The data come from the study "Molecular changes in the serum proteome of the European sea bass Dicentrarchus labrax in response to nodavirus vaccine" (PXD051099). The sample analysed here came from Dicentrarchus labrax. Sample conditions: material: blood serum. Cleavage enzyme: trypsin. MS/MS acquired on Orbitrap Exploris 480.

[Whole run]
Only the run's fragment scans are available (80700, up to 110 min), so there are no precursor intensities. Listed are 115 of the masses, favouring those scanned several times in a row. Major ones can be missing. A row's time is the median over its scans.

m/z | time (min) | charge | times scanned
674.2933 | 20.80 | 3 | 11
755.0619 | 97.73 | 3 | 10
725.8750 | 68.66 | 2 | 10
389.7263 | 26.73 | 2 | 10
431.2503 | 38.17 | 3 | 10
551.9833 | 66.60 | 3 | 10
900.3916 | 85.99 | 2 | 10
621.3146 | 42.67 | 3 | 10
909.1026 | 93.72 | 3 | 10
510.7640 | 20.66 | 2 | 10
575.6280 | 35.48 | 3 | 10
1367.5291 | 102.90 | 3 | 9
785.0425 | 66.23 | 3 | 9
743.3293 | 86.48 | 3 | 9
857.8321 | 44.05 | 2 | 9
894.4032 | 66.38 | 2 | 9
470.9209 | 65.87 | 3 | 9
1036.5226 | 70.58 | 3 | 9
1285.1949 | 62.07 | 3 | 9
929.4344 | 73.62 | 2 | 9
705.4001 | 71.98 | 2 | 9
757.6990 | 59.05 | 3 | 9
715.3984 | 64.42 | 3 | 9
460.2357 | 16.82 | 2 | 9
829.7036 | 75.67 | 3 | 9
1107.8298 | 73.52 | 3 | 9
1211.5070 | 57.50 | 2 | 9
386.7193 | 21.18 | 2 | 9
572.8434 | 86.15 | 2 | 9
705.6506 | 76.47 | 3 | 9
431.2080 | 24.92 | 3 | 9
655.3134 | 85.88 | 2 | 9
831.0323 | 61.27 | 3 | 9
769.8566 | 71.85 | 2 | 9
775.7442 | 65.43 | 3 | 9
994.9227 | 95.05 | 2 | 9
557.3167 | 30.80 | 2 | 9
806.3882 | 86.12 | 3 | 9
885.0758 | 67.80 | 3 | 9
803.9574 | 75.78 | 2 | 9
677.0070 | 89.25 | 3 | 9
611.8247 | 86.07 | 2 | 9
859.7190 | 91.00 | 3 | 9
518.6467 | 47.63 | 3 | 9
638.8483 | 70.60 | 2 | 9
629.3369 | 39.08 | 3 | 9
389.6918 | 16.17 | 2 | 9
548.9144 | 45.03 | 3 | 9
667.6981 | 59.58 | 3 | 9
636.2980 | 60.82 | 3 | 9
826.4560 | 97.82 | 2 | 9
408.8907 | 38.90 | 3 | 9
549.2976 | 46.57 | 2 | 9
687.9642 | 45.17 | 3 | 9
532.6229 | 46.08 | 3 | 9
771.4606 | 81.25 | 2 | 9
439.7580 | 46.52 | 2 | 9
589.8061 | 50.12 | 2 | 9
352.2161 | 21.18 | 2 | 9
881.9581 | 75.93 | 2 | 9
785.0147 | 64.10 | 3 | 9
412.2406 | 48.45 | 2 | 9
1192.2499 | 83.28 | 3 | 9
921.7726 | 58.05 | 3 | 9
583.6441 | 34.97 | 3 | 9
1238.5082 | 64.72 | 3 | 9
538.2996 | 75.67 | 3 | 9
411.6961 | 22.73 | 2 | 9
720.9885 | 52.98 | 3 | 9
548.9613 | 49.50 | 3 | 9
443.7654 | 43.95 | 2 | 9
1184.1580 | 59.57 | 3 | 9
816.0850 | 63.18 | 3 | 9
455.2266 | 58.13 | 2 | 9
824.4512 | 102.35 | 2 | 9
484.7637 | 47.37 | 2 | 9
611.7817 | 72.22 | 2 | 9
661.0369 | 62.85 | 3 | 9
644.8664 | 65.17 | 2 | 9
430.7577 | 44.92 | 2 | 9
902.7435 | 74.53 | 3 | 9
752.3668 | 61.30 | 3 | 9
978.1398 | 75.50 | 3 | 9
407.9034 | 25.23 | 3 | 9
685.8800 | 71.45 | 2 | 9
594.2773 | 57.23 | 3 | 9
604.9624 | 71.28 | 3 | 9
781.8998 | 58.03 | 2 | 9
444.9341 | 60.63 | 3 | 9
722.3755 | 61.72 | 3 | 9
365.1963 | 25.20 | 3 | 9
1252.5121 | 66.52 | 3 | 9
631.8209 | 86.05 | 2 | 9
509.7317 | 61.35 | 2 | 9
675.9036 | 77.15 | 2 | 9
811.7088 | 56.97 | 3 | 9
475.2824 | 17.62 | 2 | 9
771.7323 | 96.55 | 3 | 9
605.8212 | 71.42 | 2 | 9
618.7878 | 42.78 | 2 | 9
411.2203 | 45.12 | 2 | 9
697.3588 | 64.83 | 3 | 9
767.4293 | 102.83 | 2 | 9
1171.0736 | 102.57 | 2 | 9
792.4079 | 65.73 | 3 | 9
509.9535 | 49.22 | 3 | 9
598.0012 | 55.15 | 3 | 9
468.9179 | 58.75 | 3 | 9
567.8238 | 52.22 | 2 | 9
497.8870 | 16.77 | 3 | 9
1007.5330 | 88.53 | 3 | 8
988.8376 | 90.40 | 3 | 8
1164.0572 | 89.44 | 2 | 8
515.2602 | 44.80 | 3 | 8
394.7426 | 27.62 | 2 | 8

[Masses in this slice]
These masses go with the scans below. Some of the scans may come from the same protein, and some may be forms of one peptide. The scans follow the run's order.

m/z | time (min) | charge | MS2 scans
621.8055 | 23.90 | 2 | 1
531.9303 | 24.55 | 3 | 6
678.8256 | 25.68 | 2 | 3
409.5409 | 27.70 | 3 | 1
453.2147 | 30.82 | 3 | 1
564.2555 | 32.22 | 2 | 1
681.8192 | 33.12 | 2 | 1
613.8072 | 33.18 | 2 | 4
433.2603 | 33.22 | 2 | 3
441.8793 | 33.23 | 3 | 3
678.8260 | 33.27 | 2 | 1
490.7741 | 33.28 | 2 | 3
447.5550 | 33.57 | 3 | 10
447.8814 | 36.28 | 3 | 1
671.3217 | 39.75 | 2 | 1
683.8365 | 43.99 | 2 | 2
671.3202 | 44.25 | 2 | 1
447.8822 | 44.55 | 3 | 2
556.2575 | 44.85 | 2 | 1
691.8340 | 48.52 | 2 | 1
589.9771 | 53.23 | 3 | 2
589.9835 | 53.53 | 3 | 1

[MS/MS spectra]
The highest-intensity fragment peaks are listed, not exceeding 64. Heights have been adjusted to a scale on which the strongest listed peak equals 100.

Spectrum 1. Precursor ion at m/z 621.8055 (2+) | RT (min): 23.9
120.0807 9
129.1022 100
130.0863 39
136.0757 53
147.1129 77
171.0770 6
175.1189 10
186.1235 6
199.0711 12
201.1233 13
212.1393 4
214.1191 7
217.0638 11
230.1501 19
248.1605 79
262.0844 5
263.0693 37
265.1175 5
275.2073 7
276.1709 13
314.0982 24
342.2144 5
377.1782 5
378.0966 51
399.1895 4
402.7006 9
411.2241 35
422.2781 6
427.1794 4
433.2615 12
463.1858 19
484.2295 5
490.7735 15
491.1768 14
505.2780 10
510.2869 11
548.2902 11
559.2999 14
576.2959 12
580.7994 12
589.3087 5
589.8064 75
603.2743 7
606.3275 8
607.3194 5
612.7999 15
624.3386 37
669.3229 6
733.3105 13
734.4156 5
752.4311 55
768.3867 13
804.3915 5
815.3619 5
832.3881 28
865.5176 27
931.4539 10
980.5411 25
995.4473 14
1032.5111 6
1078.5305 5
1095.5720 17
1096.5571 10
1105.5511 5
Match: M[+15.9949]DDIKNVYTK
Certainty: secure
Peak identities: 129.1022 [y1-H2O], 130.0863 [y1-NH3], 136.0757 [Imm-Y], 147.1129 [y1], 186.1235 [NV-CO internal], 199.0711 [b2-CH4SO], 214.1191 [NV internal], 230.1501 [y2-H2O], 248.1605 [y2], 263.0693 [b2], 265.1175 [YT internal], 314.0982 [b3-CH4SO], 342.2144 [KNV internal], 378.0966 [b3], 411.2241 [y3], 427.1794 [b4-CH4SO], 433.2615 [y7++], 463.1858 [a4], 490.7735 [y8++], 491.1768 [b4], 505.2780 [KNVY internal], 510.2869 [y4], 548.2902 [y9++], 589.8064 [precursor-CH4SO++], 606.3275 [y5-H2O], 612.7999 [precursor-H2O++], 624.3386 [y5], 669.3229 [b6-CH4SO], 733.3105 [b6], 734.4156 [y6-H2O], 752.4311 [y6], 768.3867 [b7-CH4SO], 804.3915 [a7], 815.3619 [b7-NH3], 832.3881 [b7], 865.5176 [y7], 931.4539 [b8-CH4SO], 980.5411 [y8], 995.4473 [b8], 1078.5305 [y9-NH3], 1095.5720 [y9]

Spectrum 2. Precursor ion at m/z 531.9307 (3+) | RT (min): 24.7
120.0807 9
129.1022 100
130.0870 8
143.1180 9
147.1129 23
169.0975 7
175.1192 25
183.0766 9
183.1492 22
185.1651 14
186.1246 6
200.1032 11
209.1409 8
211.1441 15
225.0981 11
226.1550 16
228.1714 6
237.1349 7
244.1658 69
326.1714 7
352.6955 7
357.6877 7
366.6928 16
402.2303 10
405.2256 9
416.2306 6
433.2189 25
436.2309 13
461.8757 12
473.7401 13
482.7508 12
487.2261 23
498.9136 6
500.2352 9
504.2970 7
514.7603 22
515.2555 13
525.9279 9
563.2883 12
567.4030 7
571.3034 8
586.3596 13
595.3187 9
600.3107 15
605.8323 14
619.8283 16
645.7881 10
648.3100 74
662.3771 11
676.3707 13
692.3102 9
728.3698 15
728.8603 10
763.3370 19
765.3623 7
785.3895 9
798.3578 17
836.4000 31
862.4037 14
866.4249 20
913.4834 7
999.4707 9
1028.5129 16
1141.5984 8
Match: HSEKIHVDPDNFR
Certainty: uncertain
Alternatives: HSEKLHVDPDNFR (uncertain)
Peak identities for the first candidate: 120.0807 [Imm-F], 175.1192 [y1], 225.0981 [b2], 357.6877 [b6-H2O++], 366.6928 [b6++], 416.2306 [b7++], 436.2309 [y3], 473.7401 [b8++], 500.2352 [y8++], 525.9279 [precursor-H2O+++], 595.3187 [b5], 648.3100 [y5], 728.8603 [y12++], 763.3370 [y6], 862.4037 [y7], 999.4707 [y8]
Likely co-fragmented peptide: SRQDIQGKDPIIPK (3+), giving 147.1129 [y1], 244.1658 [y2], 487.2261 [b4], 600.3107 [b5], 728.3698 [b6], 785.3895 [b7], 913.4834 [b8], 1028.5129 [b9]

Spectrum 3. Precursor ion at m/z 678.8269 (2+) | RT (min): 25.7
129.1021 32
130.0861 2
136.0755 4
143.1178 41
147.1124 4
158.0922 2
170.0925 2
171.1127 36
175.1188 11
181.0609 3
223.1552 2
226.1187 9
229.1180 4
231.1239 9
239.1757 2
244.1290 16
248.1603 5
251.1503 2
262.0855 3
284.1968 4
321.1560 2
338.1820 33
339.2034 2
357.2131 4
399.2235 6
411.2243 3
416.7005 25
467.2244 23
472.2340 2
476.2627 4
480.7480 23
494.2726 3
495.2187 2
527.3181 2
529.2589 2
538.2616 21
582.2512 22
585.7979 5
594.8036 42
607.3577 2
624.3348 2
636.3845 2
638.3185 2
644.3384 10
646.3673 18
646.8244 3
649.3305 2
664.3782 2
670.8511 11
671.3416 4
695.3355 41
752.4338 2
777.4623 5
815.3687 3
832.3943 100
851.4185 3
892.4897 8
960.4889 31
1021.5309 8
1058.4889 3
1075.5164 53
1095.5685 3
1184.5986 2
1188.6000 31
Compared with scan 1, the neutral mass is about 114.04 Da heavier. Shared peaks include that scan's y1, y2, y3, y5, y6 and y9.
Match: NM[+15.9949]DDIKNVYTK
Certainty: probable
Peak identities: 129.1021 [y1-H2O], 130.0861 [y1-NH3], 136.0755 [Imm-Y], 147.1124 [y1], 248.1603 [y2], 262.0855 [b2], 411.2243 [y3], 624.3348 [y5], 646.8244 [precursor-CH4SO++], 752.4338 [y6], 1095.5685 [y9]

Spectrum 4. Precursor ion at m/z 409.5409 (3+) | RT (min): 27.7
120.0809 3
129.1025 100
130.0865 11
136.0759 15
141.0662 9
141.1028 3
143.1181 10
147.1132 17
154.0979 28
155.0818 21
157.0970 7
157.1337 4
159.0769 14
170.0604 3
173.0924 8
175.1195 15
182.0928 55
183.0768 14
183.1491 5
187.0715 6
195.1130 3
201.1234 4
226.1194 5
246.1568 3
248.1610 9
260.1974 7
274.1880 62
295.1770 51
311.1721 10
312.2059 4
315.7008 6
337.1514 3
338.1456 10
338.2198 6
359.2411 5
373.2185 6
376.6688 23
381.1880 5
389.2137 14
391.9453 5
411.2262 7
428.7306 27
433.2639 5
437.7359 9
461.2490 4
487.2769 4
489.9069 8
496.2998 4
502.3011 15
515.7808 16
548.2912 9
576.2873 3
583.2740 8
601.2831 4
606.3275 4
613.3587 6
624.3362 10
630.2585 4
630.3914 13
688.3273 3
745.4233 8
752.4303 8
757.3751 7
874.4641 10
Relative to scan 1, this peptide measures about 16.00 Da lighter. Shared peaks include that scan's y1, y2, y3, y5, y6, y7++ and y9++.
Match: MDDIKNVYTK
Certainty: probable
Peak identities: 129.1025 [y1-H2O], 130.0865 [y1-NH3], 136.0759 [Imm-Y], 147.1132 [y1], 248.1610 [y2], 411.2262 [y3], 433.2639 [y7++], 548.2912 [y9++], 606.3275 [y5-H2O], 624.3362 [y5], 752.4303 [y6]

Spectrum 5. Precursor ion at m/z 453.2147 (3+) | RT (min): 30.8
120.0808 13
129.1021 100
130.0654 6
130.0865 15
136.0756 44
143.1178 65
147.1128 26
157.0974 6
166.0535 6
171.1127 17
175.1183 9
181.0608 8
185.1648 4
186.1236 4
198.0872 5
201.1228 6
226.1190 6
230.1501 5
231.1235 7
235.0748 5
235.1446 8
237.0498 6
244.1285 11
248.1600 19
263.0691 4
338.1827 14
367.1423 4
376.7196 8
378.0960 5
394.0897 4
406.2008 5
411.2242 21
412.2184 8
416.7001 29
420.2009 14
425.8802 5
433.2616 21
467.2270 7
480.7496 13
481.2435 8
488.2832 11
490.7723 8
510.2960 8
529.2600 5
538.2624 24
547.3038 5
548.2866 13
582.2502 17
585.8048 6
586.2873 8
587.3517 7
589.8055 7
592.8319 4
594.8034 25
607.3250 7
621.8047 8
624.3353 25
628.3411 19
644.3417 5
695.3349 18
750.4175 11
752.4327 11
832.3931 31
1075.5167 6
Against scan 3, this peptide measures about 0.98 Da heavier. The peaks in common include that scan's y1, y2, y3, y5 and y6. Shifted by that mass: that scan's b2 to 263.0691.
Match: N[+0.9840]M[+15.9949]DDIKNVYTK
Certainty: secure
Peak identities: 129.1021 [y1-H2O], 130.0865 [y1-NH3], 136.0756 [Imm-Y], 147.1128 [y1], 230.1501 [y2-H2O], 235.0748 [a2], 248.1600 [y2], 263.0691 [b2], 376.7196 [y6++], 378.0960 [b3], 411.2242 [y3], 433.2616 [y7++], 490.7723 [y8++], 510.2960 [y4], 548.2866 [y9++], 589.8055 [y10-CH4SO++], 621.8047 [y10++], 624.3353 [y5], 752.4327 [y6]

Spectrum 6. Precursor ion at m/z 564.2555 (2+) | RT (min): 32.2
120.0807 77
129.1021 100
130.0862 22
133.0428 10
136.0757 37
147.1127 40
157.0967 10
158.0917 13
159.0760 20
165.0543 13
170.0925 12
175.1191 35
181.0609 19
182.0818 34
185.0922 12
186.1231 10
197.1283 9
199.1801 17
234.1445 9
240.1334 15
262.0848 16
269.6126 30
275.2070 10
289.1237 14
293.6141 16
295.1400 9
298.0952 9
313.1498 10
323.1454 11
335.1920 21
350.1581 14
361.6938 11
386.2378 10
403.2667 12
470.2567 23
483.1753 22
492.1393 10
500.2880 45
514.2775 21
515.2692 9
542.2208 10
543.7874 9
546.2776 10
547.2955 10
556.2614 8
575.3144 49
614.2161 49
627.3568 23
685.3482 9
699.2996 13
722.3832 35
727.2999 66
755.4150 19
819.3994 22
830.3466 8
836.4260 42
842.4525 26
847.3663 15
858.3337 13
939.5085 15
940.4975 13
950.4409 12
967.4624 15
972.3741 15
Match: NM[+15.9949]DDIKNVY
Certainty: uncertain
Peak identities: 136.0757 [Imm-Y], 182.0818 [y1], 262.0848 [b2], 492.1393 [b4], 830.3466 [b7-NH3], 847.3663 [b7]

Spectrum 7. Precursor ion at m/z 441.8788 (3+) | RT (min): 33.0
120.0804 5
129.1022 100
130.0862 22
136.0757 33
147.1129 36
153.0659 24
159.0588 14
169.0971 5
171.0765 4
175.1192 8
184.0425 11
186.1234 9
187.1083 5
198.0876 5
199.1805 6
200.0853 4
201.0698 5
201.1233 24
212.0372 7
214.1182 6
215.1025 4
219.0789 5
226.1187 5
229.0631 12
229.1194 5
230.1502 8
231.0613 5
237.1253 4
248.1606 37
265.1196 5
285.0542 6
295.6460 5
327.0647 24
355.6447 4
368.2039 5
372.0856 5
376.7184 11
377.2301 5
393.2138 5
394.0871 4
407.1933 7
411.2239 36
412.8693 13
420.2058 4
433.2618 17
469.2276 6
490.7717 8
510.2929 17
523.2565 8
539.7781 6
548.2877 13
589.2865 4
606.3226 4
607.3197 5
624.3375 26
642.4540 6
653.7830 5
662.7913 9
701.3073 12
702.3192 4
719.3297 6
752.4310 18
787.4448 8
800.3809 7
Against scan 3, the neutral mass is about 33.02 Da lighter. Shared peaks include scan 3's y1, y2, y3, y5 and y6. Shifted by that mass: that scan's b2 to 229.0631.
Match: N[-17.0265]MDDIKNVYTK
Certainty: favoured
Peak identities: 129.1022 [y1-H2O], 130.0862 [y1-NH3], 136.0757 [Imm-Y], 147.1129 [y1], 186.1234 [NV-CO internal], 201.0698 [a2], 201.1233 [DI-CO internal], 212.0372 [b2-NH3], 214.1182 [NV internal], 229.0631 [b2], 229.1194 [DI internal], 230.1502 [y2-H2O], 231.0613 [DD internal], 237.1253 [YT-CO internal], 248.1606 [y2], 265.1196 [YT internal], 327.0647 [b3-NH3], 368.2039 [y6-NH3++], 376.7184 [y6++], 393.2138 [y3-H2O], 411.2239 [y3], 433.2618 [y7++], 490.7717 [y8++], 510.2929 [y4], 539.7781 [y9-NH3++], 548.2877 [y9++], 606.3226 [y5-H2O], 624.3375 [y5], 752.4310 [y6]

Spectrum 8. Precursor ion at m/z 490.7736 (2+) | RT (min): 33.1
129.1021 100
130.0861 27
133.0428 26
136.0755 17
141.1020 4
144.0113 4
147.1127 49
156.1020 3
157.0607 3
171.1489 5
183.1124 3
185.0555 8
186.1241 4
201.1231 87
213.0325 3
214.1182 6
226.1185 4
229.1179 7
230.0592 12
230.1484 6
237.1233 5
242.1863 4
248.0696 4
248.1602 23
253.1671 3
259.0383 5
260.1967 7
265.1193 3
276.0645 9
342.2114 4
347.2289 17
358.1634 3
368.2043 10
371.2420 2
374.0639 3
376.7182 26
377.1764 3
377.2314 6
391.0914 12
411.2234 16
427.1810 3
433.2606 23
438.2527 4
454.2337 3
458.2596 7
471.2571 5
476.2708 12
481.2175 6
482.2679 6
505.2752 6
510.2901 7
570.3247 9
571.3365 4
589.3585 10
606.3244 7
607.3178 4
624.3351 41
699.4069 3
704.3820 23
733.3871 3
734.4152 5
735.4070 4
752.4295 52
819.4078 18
Against scan 4, the neutral mass is about 246.07 Da lighter. Recurring here: scan 4's y1, y2, y3, y5, y6 and y7++.
Match: DIKNVYTK
Certainty: secure
Peak identities: 129.1021 [y1-H2O], 130.0861 [y1-NH3], 136.0755 [Imm-Y], 147.1127 [y1], 186.1241 [NV-CO internal], 201.1231 [a2], 214.1182 [NV internal], 229.1179 [b2], 230.1484 [y2-H2O], 237.1233 [YT-CO internal], 242.1863 [IK internal], 248.1602 [y2], 265.1193 [YT internal], 342.2114 [KNV internal], 368.2043 [y6-NH3++], 376.7182 [y6++], 411.2234 [y3], 433.2606 [y7++], 454.2337 [b4-NH3], 471.2571 [b4], 505.2752 [KNVY internal], 510.2901 [y4], 570.3247 [b5], 606.3244 [y5-H2O], 624.3351 [y5], 733.3871 [b6], 734.4152 [y6-H2O], 735.4070 [y6-NH3], 752.4295 [y6]

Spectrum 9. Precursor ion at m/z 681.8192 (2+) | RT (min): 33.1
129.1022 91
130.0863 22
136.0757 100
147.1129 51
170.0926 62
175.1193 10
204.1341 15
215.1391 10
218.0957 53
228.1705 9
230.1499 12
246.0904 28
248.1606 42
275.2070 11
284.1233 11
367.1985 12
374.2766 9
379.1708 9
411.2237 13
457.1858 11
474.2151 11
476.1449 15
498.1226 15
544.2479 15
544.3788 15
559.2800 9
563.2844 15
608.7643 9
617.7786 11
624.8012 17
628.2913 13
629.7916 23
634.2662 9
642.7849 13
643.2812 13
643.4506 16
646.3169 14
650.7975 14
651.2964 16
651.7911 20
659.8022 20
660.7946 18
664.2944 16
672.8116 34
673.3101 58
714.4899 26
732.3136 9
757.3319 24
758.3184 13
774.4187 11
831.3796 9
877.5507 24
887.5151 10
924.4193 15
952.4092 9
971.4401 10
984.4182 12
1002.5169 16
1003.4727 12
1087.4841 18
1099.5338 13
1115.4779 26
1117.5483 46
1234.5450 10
Match: no reliable match

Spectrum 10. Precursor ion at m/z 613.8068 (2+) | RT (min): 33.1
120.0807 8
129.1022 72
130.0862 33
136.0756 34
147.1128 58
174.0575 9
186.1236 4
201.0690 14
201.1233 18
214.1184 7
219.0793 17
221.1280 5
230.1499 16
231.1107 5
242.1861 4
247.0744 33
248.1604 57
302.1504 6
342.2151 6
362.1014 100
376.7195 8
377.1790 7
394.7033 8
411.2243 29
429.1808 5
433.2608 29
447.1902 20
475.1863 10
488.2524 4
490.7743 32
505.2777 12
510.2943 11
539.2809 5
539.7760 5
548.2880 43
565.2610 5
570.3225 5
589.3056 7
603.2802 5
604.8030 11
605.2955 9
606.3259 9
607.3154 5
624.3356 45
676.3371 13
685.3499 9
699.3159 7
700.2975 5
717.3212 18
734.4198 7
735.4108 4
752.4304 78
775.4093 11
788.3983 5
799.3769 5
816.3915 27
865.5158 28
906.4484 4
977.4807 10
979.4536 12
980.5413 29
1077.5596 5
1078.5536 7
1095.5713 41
The same neutral mass as scan 4, in a different charge state, but 5 min later. The peaks in common include that scan's y1, y2, y3, y5, y6, y7++ and y9++.
Match: MDDIKNVYTK
Certainty: secure
Peak identities: 129.1022 [y1-H2O], 130.0862 [y1-NH3], 136.0756 [Imm-Y], 147.1128 [y1], 186.1236 [NV-CO internal], 214.1184 [NV internal], 219.0793 [a2], 230.1499 [y2-H2O], 242.1861 [IK internal], 247.0744 [b2], 248.1604 [y2], 342.2151 [KNV internal], 362.1014 [b3], 376.7195 [y6++], 377.1790 [NVY internal], 411.2243 [y3], 433.2608 [y7++], 447.1902 [a4], 475.1863 [b4], 490.7743 [y8++], 505.2777 [KNVY internal], 510.2943 [y4], 539.2809 [y9-H2O++], 539.7760 [y9-NH3++], 548.2880 [y9++], 603.2802 [b5], 604.8030 [precursor-H2O++], 605.2955 [precursor-NH3++], 606.3259 [y5-H2O], 624.3356 [y5], 699.3159 [b6-H2O], 700.2975 [b6-NH3], 717.3212 [b6], 734.4198 [y6-H2O], 735.4108 [y6-NH3], 752.4304 [y6], 788.3983 [a7], 816.3915 [b7], 865.5158 [y7], 979.4536 [b8], 980.5413 [y8], 1077.5596 [y9-H2O], 1095.5713 [y9]

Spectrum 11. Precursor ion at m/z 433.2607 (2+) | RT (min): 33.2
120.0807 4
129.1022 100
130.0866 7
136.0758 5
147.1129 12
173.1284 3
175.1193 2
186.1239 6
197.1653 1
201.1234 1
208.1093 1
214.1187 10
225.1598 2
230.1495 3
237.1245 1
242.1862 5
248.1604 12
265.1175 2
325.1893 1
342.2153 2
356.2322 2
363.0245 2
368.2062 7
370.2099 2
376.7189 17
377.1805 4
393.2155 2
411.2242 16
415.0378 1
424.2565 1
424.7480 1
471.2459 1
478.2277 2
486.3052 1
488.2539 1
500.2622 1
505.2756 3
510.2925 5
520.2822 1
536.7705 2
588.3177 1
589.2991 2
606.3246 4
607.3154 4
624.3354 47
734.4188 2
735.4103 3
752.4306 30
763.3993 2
Against scan 8, this peptide measures about 115.03 Da lighter. Shared peaks include scan 8's y1, y2, y3, y4, y5, y6 and y6++. Shifted by that mass: scan 8's b4 to 356.2322 (b3 here).
Match: IKNVYTK
Certainty: secure
Peak identities: 129.1022 [y1-H2O], 130.0866 [y1-NH3], 136.0758 [Imm-Y], 147.1129 [y1], 186.1239 [NV-CO internal], 214.1187 [NV internal], 225.1598 [b2-NH3], 230.1495 [y2-H2O], 237.1245 [YT-CO internal], 242.1862 [b2], 248.1604 [y2], 265.1175 [YT internal], 342.2153 [KNV internal], 356.2322 [b3], 368.2062 [y6-NH3++], 376.7189 [y6++], 377.1805 [NVY internal], 393.2155 [y3-H2O], 411.2242 [y3], 424.2565 [precursor-H2O++], 424.7480 [precursor-NH3++], 478.2277 [NVYT internal], 505.2756 [KNVY internal], 510.2925 [y4], 606.3246 [y5-H2O], 624.3354 [y5], 734.4188 [y6-H2O], 735.4103 [y6-NH3], 752.4306 [y6]

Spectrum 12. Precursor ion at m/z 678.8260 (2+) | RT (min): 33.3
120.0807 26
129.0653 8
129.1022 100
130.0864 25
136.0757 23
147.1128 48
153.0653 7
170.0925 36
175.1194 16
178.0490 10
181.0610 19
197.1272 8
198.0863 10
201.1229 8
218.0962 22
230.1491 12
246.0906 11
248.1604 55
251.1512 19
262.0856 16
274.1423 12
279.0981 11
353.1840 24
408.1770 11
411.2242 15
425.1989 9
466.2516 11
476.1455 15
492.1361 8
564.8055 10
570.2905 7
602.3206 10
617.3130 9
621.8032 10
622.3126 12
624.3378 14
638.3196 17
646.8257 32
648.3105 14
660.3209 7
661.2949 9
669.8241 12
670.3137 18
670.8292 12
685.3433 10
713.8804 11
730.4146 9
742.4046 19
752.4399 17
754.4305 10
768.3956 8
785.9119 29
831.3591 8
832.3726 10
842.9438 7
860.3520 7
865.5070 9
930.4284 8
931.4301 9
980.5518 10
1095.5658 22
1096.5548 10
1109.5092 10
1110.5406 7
Same precursor as scan 3, but 8 min later. Shared peaks include that scan's b2, y1, y2, y3, y5, y6 and y9.
Match: NM[+15.9949]DDIKNVYTK
Certainty: secure
Peak identities: 129.1022 [y1-H2O], 130.0864 [y1-NH3], 136.0757 [Imm-Y], 147.1128 [y1], 198.0863 [b2-CH4SO], 230.1491 [y2-H2O], 248.1604 [y2], 262.0856 [b2], 411.2242 [y3], 492.1361 [b4], 621.8032 [y10++], 624.3378 [y5], 646.8257 [precursor-CH4SO++], 669.8241 [precursor-H2O++], 670.3137 [precursor-NH3++], 752.4399 [y6], 865.5070 [y7], 980.5518 [y8], 1095.5658 [y9], 1109.5092 [b9]

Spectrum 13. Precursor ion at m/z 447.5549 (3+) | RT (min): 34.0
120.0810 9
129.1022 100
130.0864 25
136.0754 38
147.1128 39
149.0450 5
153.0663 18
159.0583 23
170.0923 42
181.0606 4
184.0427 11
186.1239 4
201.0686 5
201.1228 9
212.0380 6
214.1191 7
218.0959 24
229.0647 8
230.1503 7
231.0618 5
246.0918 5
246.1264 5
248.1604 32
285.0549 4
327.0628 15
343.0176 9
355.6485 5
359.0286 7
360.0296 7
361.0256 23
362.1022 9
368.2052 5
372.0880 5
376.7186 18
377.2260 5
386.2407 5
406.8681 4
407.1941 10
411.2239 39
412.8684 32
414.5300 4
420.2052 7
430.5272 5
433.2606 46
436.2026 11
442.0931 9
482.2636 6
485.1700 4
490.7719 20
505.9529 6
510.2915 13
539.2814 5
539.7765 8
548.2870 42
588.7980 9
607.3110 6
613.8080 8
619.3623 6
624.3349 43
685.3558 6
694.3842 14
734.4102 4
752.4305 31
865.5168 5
Relative to scan 12, the neutral mass is about 15.99 Da lighter. The peaks in common include scan 12's y1, y2, y3, y5, y6 and y7. Moved by the same mass, divided by the ion's charge: that scan's b2 to 246.0918, y10++ to 613.8080.
Match: NMDDIKNVYTK
Certainty: secure
Peak identities: 129.1022 [y1-H2O], 130.0864 [y1-NH3], 136.0754 [Imm-Y], 147.1128 [y1], 186.1239 [NV-CO internal], 214.1191 [NV internal], 218.0959 [a2], 229.0647 [b2-NH3], 230.1503 [y2-H2O], 231.0618 [DD internal], 246.0918 [b2], 248.1604 [y2], 362.1022 [MDD internal], 368.2052 [y6-NH3++], 376.7186 [y6++], 411.2239 [y3], 433.2606 [y7++], 482.2636 [y8-NH3++], 490.7719 [y8++], 510.2915 [y4], 539.2814 [y9-H2O++], 539.7765 [y9-NH3++], 548.2870 [y9++], 607.3110 [y5-NH3], 613.8080 [y10++], 624.3349 [y5], 752.4305 [y6], 865.5168 [y7]

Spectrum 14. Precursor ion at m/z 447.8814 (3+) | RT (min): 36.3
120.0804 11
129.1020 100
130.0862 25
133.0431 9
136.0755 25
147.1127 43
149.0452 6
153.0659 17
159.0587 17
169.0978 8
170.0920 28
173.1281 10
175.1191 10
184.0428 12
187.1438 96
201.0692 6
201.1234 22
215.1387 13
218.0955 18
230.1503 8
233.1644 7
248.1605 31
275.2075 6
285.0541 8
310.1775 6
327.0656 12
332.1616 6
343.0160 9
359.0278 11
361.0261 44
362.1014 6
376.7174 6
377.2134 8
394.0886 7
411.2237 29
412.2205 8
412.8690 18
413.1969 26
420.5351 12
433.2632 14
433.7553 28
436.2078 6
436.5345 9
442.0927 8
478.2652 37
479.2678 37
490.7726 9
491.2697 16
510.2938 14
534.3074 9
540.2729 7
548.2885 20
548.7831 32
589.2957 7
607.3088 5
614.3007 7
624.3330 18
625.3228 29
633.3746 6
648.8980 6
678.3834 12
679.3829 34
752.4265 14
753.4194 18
Against scan 13, this peptide measures about 0.98 Da heavier. Recurring here: that scan's y1, y2, y3 and y4. Moved by the same mass, divided by the ion's charge: that scan's y5 to 625.3228, y6 to 753.4194, y6++ to 377.2134, y7++ to 433.7553, y8++ to 491.2697.
Match: NMDDIKN[+0.9840]VYTK
Certainty: probable
Peak identities: 129.1020 [y1-H2O], 130.0862 [y1-NH3], 136.0755 [Imm-Y], 147.1127 [y1], 218.0955 [a2], 230.1503 [y2-H2O], 248.1605 [y2], 362.1014 [MDD internal], 377.2134 [y6++], 411.2237 [y3], 433.7553 [y7++], 491.2697 [y8++], 510.2938 [y4], 540.2729 [y9-NH3++], 548.7831 [y9++], 607.3088 [y5-H2O], 614.3007 [y10++], 625.3228 [y5], 753.4194 [y6]

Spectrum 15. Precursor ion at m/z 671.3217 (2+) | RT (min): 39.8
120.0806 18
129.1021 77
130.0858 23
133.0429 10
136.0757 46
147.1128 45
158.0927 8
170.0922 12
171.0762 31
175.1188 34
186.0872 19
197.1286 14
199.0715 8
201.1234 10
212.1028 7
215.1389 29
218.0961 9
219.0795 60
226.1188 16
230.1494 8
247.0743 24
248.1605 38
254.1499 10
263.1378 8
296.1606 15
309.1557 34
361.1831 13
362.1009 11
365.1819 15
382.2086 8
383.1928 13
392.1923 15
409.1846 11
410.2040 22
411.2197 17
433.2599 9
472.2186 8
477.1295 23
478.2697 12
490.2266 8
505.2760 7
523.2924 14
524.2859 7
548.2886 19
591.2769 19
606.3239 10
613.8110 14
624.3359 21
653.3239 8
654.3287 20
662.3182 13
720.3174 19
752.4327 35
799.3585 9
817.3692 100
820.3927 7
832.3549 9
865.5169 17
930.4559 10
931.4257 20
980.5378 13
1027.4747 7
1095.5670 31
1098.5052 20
The same neutral mass as scan 14, in a different charge state, but 3 min later. A modification may sit on another residue here, which would move the fragments between the two sites. Recurring here: scan 14's y1, y2 and y3.
Match: N[+0.9840]MDDIKNVYTK
Certainty: secure
Peak identities: 129.1021 [y1-H2O], 130.0858 [y1-NH3], 136.0757 [Imm-Y], 147.1128 [y1], 219.0795 [a2], 230.1494 [y2-H2O], 247.0743 [b2], 248.1605 [y2], 263.1378 [VY internal], 362.1009 [b3], 411.2197 [y3], 433.2599 [y7++], 477.1295 [b4], 505.2760 [KNVY internal], 548.2886 [y9++], 606.3239 [y5-H2O], 613.8110 [y10++], 624.3359 [y5], 662.3182 [precursor-H2O++], 752.4327 [y6], 832.3549 [b7], 865.5169 [y7], 931.4257 [b8], 980.5378 [y8], 1095.5670 [y9]

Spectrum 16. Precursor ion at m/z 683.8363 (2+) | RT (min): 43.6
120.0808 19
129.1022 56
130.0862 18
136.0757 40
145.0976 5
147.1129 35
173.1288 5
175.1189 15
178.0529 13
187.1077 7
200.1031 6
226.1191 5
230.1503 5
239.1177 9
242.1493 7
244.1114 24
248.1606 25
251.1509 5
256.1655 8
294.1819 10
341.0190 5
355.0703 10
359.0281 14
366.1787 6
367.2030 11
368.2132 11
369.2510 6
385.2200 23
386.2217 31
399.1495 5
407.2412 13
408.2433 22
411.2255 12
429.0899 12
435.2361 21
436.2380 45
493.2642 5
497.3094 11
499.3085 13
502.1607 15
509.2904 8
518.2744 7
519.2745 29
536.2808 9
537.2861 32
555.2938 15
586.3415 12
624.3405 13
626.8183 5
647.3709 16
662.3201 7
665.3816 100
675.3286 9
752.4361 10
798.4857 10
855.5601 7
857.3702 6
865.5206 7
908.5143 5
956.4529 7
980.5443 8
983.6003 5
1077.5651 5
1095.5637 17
Relative to scan 13, this peptide measures about 26.02 Da heavier. Shared peaks include that scan's y1, y2, y3, y5, y6 and y7.
Match: [+26.0157]-NMDDIKNVYTK
Certainty: probable
Peak identities: 129.1022 [y1-H2O], 130.0862 [y1-NH3], 136.0757 [Imm-Y], 147.1129 [y1], 230.1503 [y2-H2O], 244.1114 [a2], 248.1606 [y2], 411.2255 [y3], 493.2642 [y4-NH3], 502.1607 [b4], 624.3405 [y5], 675.3286 [precursor-NH3++], 752.4361 [y6], 865.5206 [y7], 956.4529 [b8], 980.5443 [y8], 1077.5651 [y9-H2O], 1095.5637 [y9]

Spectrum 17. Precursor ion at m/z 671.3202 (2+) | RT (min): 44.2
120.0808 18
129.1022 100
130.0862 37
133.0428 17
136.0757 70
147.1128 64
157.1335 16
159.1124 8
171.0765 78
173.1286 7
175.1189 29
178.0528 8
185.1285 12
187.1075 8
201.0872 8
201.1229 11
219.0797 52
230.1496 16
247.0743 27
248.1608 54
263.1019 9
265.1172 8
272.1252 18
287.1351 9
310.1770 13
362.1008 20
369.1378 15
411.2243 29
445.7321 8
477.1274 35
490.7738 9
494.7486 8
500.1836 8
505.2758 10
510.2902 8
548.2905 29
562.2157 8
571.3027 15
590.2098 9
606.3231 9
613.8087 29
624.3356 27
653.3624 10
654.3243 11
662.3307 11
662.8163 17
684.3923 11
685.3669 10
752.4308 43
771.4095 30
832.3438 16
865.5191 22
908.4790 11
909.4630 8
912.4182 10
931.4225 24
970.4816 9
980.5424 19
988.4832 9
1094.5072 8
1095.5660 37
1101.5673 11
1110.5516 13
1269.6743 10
Same precursor as scan 15, but 4 min later. Shared peaks include that scan's y3, y5, y6, y7, y8, y9, y9++ and y10++.
Match: N[+0.9840]MDDIKNVYTK
Certainty: secure
Peak identities: 129.1022 [y1-H2O], 130.0862 [y1-NH3], 136.0757 [Imm-Y], 147.1128 [y1], 219.0797 [a2], 230.1496 [y2-H2O], 247.0743 [b2], 248.1608 [y2], 265.1172 [YT internal], 362.1008 [b3], 411.2243 [y3], 477.1274 [b4], 490.7738 [y8++], 505.2758 [KNVY internal], 510.2902 [y4], 548.2905 [y9++], 562.2157 [a5], 590.2098 [b5], 606.3231 [y5-H2O], 613.8087 [y10++], 624.3356 [y5], 662.8163 [precursor-NH3++], 752.4308 [y6], 832.3438 [b7], 865.5191 [y7], 931.4225 [b8], 980.5424 [y8], 1095.5660 [y9]

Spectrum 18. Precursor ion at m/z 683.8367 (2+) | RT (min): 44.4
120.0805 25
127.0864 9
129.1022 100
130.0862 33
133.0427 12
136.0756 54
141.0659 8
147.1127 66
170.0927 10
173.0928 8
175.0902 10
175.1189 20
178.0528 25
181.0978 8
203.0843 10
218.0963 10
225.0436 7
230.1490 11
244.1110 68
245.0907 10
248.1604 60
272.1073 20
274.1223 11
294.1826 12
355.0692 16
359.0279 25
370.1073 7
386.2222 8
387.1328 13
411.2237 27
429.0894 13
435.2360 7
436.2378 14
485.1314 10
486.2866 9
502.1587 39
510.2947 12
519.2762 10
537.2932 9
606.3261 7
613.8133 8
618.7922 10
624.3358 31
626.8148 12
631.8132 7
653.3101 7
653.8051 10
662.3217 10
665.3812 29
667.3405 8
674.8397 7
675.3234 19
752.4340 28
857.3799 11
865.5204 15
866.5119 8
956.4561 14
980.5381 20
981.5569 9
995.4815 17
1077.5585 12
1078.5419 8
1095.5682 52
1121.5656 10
Same precursor as scan 16. The peaks in common include that scan's y1, y2, y3, y5, y6, y7, y8 and y9.
Match: [+26.0157]-NMDDIKNVYTK
Certainty: probable
Peak identities: 129.1022 [y1-H2O], 130.0862 [y1-NH3], 136.0756 [Imm-Y], 141.0659 [b1], 147.1127 [y1], 230.1490 [y2-H2O], 244.1110 [a2], 248.1604 [y2], 272.1073 [b2], 370.1073 [b3-NH3], 387.1328 [b3], 411.2237 [y3], 485.1314 [b4-NH3], 502.1587 [b4], 510.2947 [y4], 606.3261 [y5-H2O], 613.8133 [y10++], 624.3358 [y5], 674.8397 [precursor-H2O++], 675.3234 [precursor-NH3++], 752.4340 [y6], 857.3799 [b7], 865.5204 [y7], 956.4561 [b8], 980.5381 [y8], 1077.5585 [y9-H2O], 1078.5419 [y9-NH3], 1095.5682 [y9]

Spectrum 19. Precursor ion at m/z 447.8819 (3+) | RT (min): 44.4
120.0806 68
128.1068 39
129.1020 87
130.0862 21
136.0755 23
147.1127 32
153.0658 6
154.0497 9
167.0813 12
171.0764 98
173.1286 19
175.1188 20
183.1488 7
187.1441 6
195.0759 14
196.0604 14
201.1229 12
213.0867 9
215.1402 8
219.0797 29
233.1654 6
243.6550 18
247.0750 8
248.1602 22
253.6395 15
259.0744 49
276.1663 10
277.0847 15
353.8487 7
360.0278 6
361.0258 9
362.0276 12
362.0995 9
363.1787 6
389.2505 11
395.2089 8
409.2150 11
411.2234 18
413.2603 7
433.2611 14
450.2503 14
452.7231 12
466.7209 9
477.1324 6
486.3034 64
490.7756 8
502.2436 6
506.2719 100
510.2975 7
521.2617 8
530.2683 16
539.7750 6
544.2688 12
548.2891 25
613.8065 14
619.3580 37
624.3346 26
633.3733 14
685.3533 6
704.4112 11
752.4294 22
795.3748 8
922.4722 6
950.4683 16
Same precursor as scan 14, but 8 min later. A modification may sit on another residue here, which would move the fragments between the two sites. Recurring here: scan 14's y1, y2, y3 and y4.
Match: N[+0.9840]MDDIKNVYTK
Certainty: secure
Peak identities: 129.1020 [y1-H2O], 130.0862 [y1-NH3], 136.0755 [Imm-Y], 147.1127 [y1], 219.0797 [a2], 247.0750 [b2], 248.1602 [y2], 362.0995 [b3], 411.2234 [y3], 433.2611 [y7++], 477.1324 [b4], 490.7756 [y8++], 510.2975 [y4], 539.7750 [y9-NH3++], 548.2891 [y9++], 613.8065 [y10++], 624.3346 [y5], 752.4294 [y6]

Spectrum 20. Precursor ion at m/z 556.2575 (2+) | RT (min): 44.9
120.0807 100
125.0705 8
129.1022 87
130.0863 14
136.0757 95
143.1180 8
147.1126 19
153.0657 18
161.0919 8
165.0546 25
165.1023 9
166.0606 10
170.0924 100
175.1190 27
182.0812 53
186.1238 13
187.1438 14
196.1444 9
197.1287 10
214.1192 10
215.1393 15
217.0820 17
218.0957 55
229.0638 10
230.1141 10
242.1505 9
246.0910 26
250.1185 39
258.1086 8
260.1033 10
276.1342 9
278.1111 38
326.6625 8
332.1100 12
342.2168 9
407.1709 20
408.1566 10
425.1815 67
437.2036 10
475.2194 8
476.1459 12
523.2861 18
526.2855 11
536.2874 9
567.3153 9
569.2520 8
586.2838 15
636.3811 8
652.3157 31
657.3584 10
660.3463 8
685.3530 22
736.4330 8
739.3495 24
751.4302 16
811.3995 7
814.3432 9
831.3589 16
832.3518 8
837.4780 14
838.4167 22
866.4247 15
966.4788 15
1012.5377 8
Against scan 13, the neutral mass is about 229.14 Da lighter. Shared peaks include that scan's b2. Moved by the same mass: scan 13's y3 to 182.0812 (y1 here), y6 to 523.2861 (y4 here), y7 to 636.3811 (y5 here).
Match: NMDDIKNVY
Certainty: secure
Peak identities: 136.0757 [Imm-Y], 182.0812 [y1], 218.0957 [a2], 229.0638 [b2-NH3], 246.0910 [b2], 476.1459 [b4], 523.2861 [y4], 636.3811 [y5], 814.3432 [b7-NH3], 831.3589 [b7], 866.4247 [y7]

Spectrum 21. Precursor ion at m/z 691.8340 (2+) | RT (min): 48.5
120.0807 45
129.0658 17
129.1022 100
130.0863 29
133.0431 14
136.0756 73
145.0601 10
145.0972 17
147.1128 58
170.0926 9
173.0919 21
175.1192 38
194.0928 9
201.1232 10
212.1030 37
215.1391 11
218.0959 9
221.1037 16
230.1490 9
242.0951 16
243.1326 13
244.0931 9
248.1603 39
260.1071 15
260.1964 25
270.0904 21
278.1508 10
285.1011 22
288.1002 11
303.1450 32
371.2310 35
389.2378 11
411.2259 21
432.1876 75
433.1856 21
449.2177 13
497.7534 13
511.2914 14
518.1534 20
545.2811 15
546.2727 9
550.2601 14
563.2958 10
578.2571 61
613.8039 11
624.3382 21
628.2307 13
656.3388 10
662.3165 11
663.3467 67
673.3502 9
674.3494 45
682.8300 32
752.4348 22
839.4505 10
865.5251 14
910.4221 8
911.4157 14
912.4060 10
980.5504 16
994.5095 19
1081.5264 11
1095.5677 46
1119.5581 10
Against scan 13, this peptide measures about 42.01 Da heavier. Shared peaks include that scan's y1, y2, y3, y5, y6, y7 and y10++. Shifted by that mass: that scan's b2 to 288.1002.
Match: [+42.0106]-NMDDIKNVYTK
Certainty: probable
Peak identities: 129.0658 [a1], 129.1022 [y1-H2O], 130.0863 [y1-NH3], 136.0756 [Imm-Y], 147.1128 [y1], 230.1490 [y2-H2O], 248.1603 [y2], 260.1071 [a2], 270.0904 [b2-H2O], 288.1002 [b2], 411.2259 [y3], 518.1534 [b4], 613.8039 [y10++], 624.3382 [y5], 682.8300 [precursor-H2O++], 752.4348 [y6], 865.5251 [y7], 980.5504 [y8], 1095.5677 [y9]

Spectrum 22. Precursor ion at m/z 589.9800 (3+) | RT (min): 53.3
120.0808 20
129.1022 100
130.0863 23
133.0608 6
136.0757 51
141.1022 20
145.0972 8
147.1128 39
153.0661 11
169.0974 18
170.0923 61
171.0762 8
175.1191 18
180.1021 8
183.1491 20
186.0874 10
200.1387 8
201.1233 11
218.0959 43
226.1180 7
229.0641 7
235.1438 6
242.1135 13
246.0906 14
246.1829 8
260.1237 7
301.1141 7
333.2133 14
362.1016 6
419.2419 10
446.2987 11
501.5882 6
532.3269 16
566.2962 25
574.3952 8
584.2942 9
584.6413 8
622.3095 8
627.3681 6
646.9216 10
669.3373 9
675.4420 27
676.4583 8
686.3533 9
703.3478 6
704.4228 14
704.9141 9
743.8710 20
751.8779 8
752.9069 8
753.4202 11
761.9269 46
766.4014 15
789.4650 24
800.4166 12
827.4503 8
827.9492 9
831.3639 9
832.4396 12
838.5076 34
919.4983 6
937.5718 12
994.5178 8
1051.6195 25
Relative to scan 13, the neutral mass is about 427.28 Da heavier. The peaks in common include scan 13's b2 and y1. Shifted by that mass, divided by the ion's charge: that scan's y2 to 675.4420 (y6 here), y3 to 838.5076 (y7 here), y4 to 937.5718 (y8 here), y5 to 1051.6195 (y9 here), y8++ to 704.4228 (y12++ here).
Match: NMDDIKNVYTKLSVK
Certainty: secure
Peak identities: 129.1022 [y1-H2O], 130.0863 [y1-NH3], 136.0757 [Imm-Y], 147.1128 [y1], 218.0959 [a2], 229.0641 [b2-NH3], 246.0906 [b2], 246.1829 [y2], 333.2133 [y3], 362.1016 [MDD internal], 446.2987 [y4], 574.3952 [y5], 675.4420 [y6], 704.4228 [y12++], 753.4202 [y13-NH3++], 761.9269 [y13++], 827.4503 [y14++], 827.9492 [y14++ M+1], 831.3639 [b7], 838.5076 [y7], 937.5718 [y8], 1051.6195 [y9]

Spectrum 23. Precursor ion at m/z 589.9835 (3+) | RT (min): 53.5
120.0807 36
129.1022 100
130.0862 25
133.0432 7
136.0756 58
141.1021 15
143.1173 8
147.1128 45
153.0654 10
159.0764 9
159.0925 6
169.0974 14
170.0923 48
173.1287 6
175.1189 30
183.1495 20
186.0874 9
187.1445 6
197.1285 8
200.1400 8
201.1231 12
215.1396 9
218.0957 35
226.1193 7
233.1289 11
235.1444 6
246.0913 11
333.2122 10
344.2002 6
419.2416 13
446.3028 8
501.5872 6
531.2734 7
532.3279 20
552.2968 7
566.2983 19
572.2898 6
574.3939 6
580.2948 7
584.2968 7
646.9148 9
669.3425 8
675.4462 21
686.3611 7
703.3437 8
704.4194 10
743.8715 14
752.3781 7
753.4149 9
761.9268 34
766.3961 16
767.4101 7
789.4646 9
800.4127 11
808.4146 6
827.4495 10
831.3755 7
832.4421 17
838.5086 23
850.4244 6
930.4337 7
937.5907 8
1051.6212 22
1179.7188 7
The same precursor as scan 22 and at about the same time. Shared peaks include scan 22's y4, y5, y6, y7, y9, y12++, y13++ and y14++.
Match: NMDDIKNVYTKLSVK
Certainty: secure
Peak identities: 129.1022 [y1-H2O], 130.0862 [y1-NH3], 136.0756 [Imm-Y], 147.1128 [y1], 215.1396 [y4-NH3++], 218.0957 [a2], 246.0913 [b2], 333.2122 [y3], 446.3028 [y4], 574.3939 [y5], 584.2968 [precursor-NH3+++], 675.4462 [y6], 704.4194 [y12++], 753.4149 [y13-NH3++], 761.9268 [y13++], 827.4495 [y14++], 831.3755 [b7], 838.5086 [y7], 930.4337 [b8], 1051.6212 [y9], 1179.7188 [y10]

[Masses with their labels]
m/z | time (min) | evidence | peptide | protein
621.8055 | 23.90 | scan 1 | M[+15.9949]DDIKNVYTK | hbba1
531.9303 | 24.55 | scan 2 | HSEKIHVDPDNFR (I or L uncertain) | hbba1
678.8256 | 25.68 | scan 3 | NM[+15.9949]DDIKNVYTK | hbba1
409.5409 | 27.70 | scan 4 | MDDIKNVYTK | hbba1
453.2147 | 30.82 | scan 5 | N[+0.9840]M[+15.9949]DDIKNVYTK | hbba1
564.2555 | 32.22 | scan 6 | NM[+15.9949]DDIKNVY (uncertain) | hbba1, if the peptide is right
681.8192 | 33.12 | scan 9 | unassigned | -
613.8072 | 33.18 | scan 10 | MDDIKNVYTK | hbba1
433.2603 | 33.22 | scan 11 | IKNVYTK | hbba1
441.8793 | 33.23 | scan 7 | N[-17.0265]MDDIKNVYTK (uncertain) | hbba1, if the peptide is right
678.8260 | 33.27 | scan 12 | NM[+15.9949]DDIKNVYTK | hbba1
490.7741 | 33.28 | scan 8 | DIKNVYTK | hbba1
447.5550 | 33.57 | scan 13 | NMDDIKNVYTK | hbba1
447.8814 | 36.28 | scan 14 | NMDDIKN[+0.9840]VYTK | hbba1
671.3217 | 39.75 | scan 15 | N[+0.9840]MDDIKNVYTK | hbba1
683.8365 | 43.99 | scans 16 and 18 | [+26.0157]-NMDDIKNVYTK | hbba1
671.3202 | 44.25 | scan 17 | N[+0.9840]MDDIKNVYTK | hbba1
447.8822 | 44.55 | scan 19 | N[+0.9840]MDDIKNVYTK | hbba1
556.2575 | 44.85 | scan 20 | NMDDIKNVY | hbba1
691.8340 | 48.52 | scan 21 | [+42.0106]-NMDDIKNVYTK | hbba1
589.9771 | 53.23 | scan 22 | NMDDIKNVYTKLSVK | hbba1
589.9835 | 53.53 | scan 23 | NMDDIKNVYTKLSVK | hbba1

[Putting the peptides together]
- Scans 1, 2, 3, 4, 5, 8, 10, 11, 12, 13, 14, 15, 16, 17, 18, 19, 20, 21, 22 and 23: 7 peptides of Ba1 globin, like (hbba1, A0A8C4DPK7). These scans cover residues 78-105 of its 175 residues. Scans 6 and 7 may belong here too.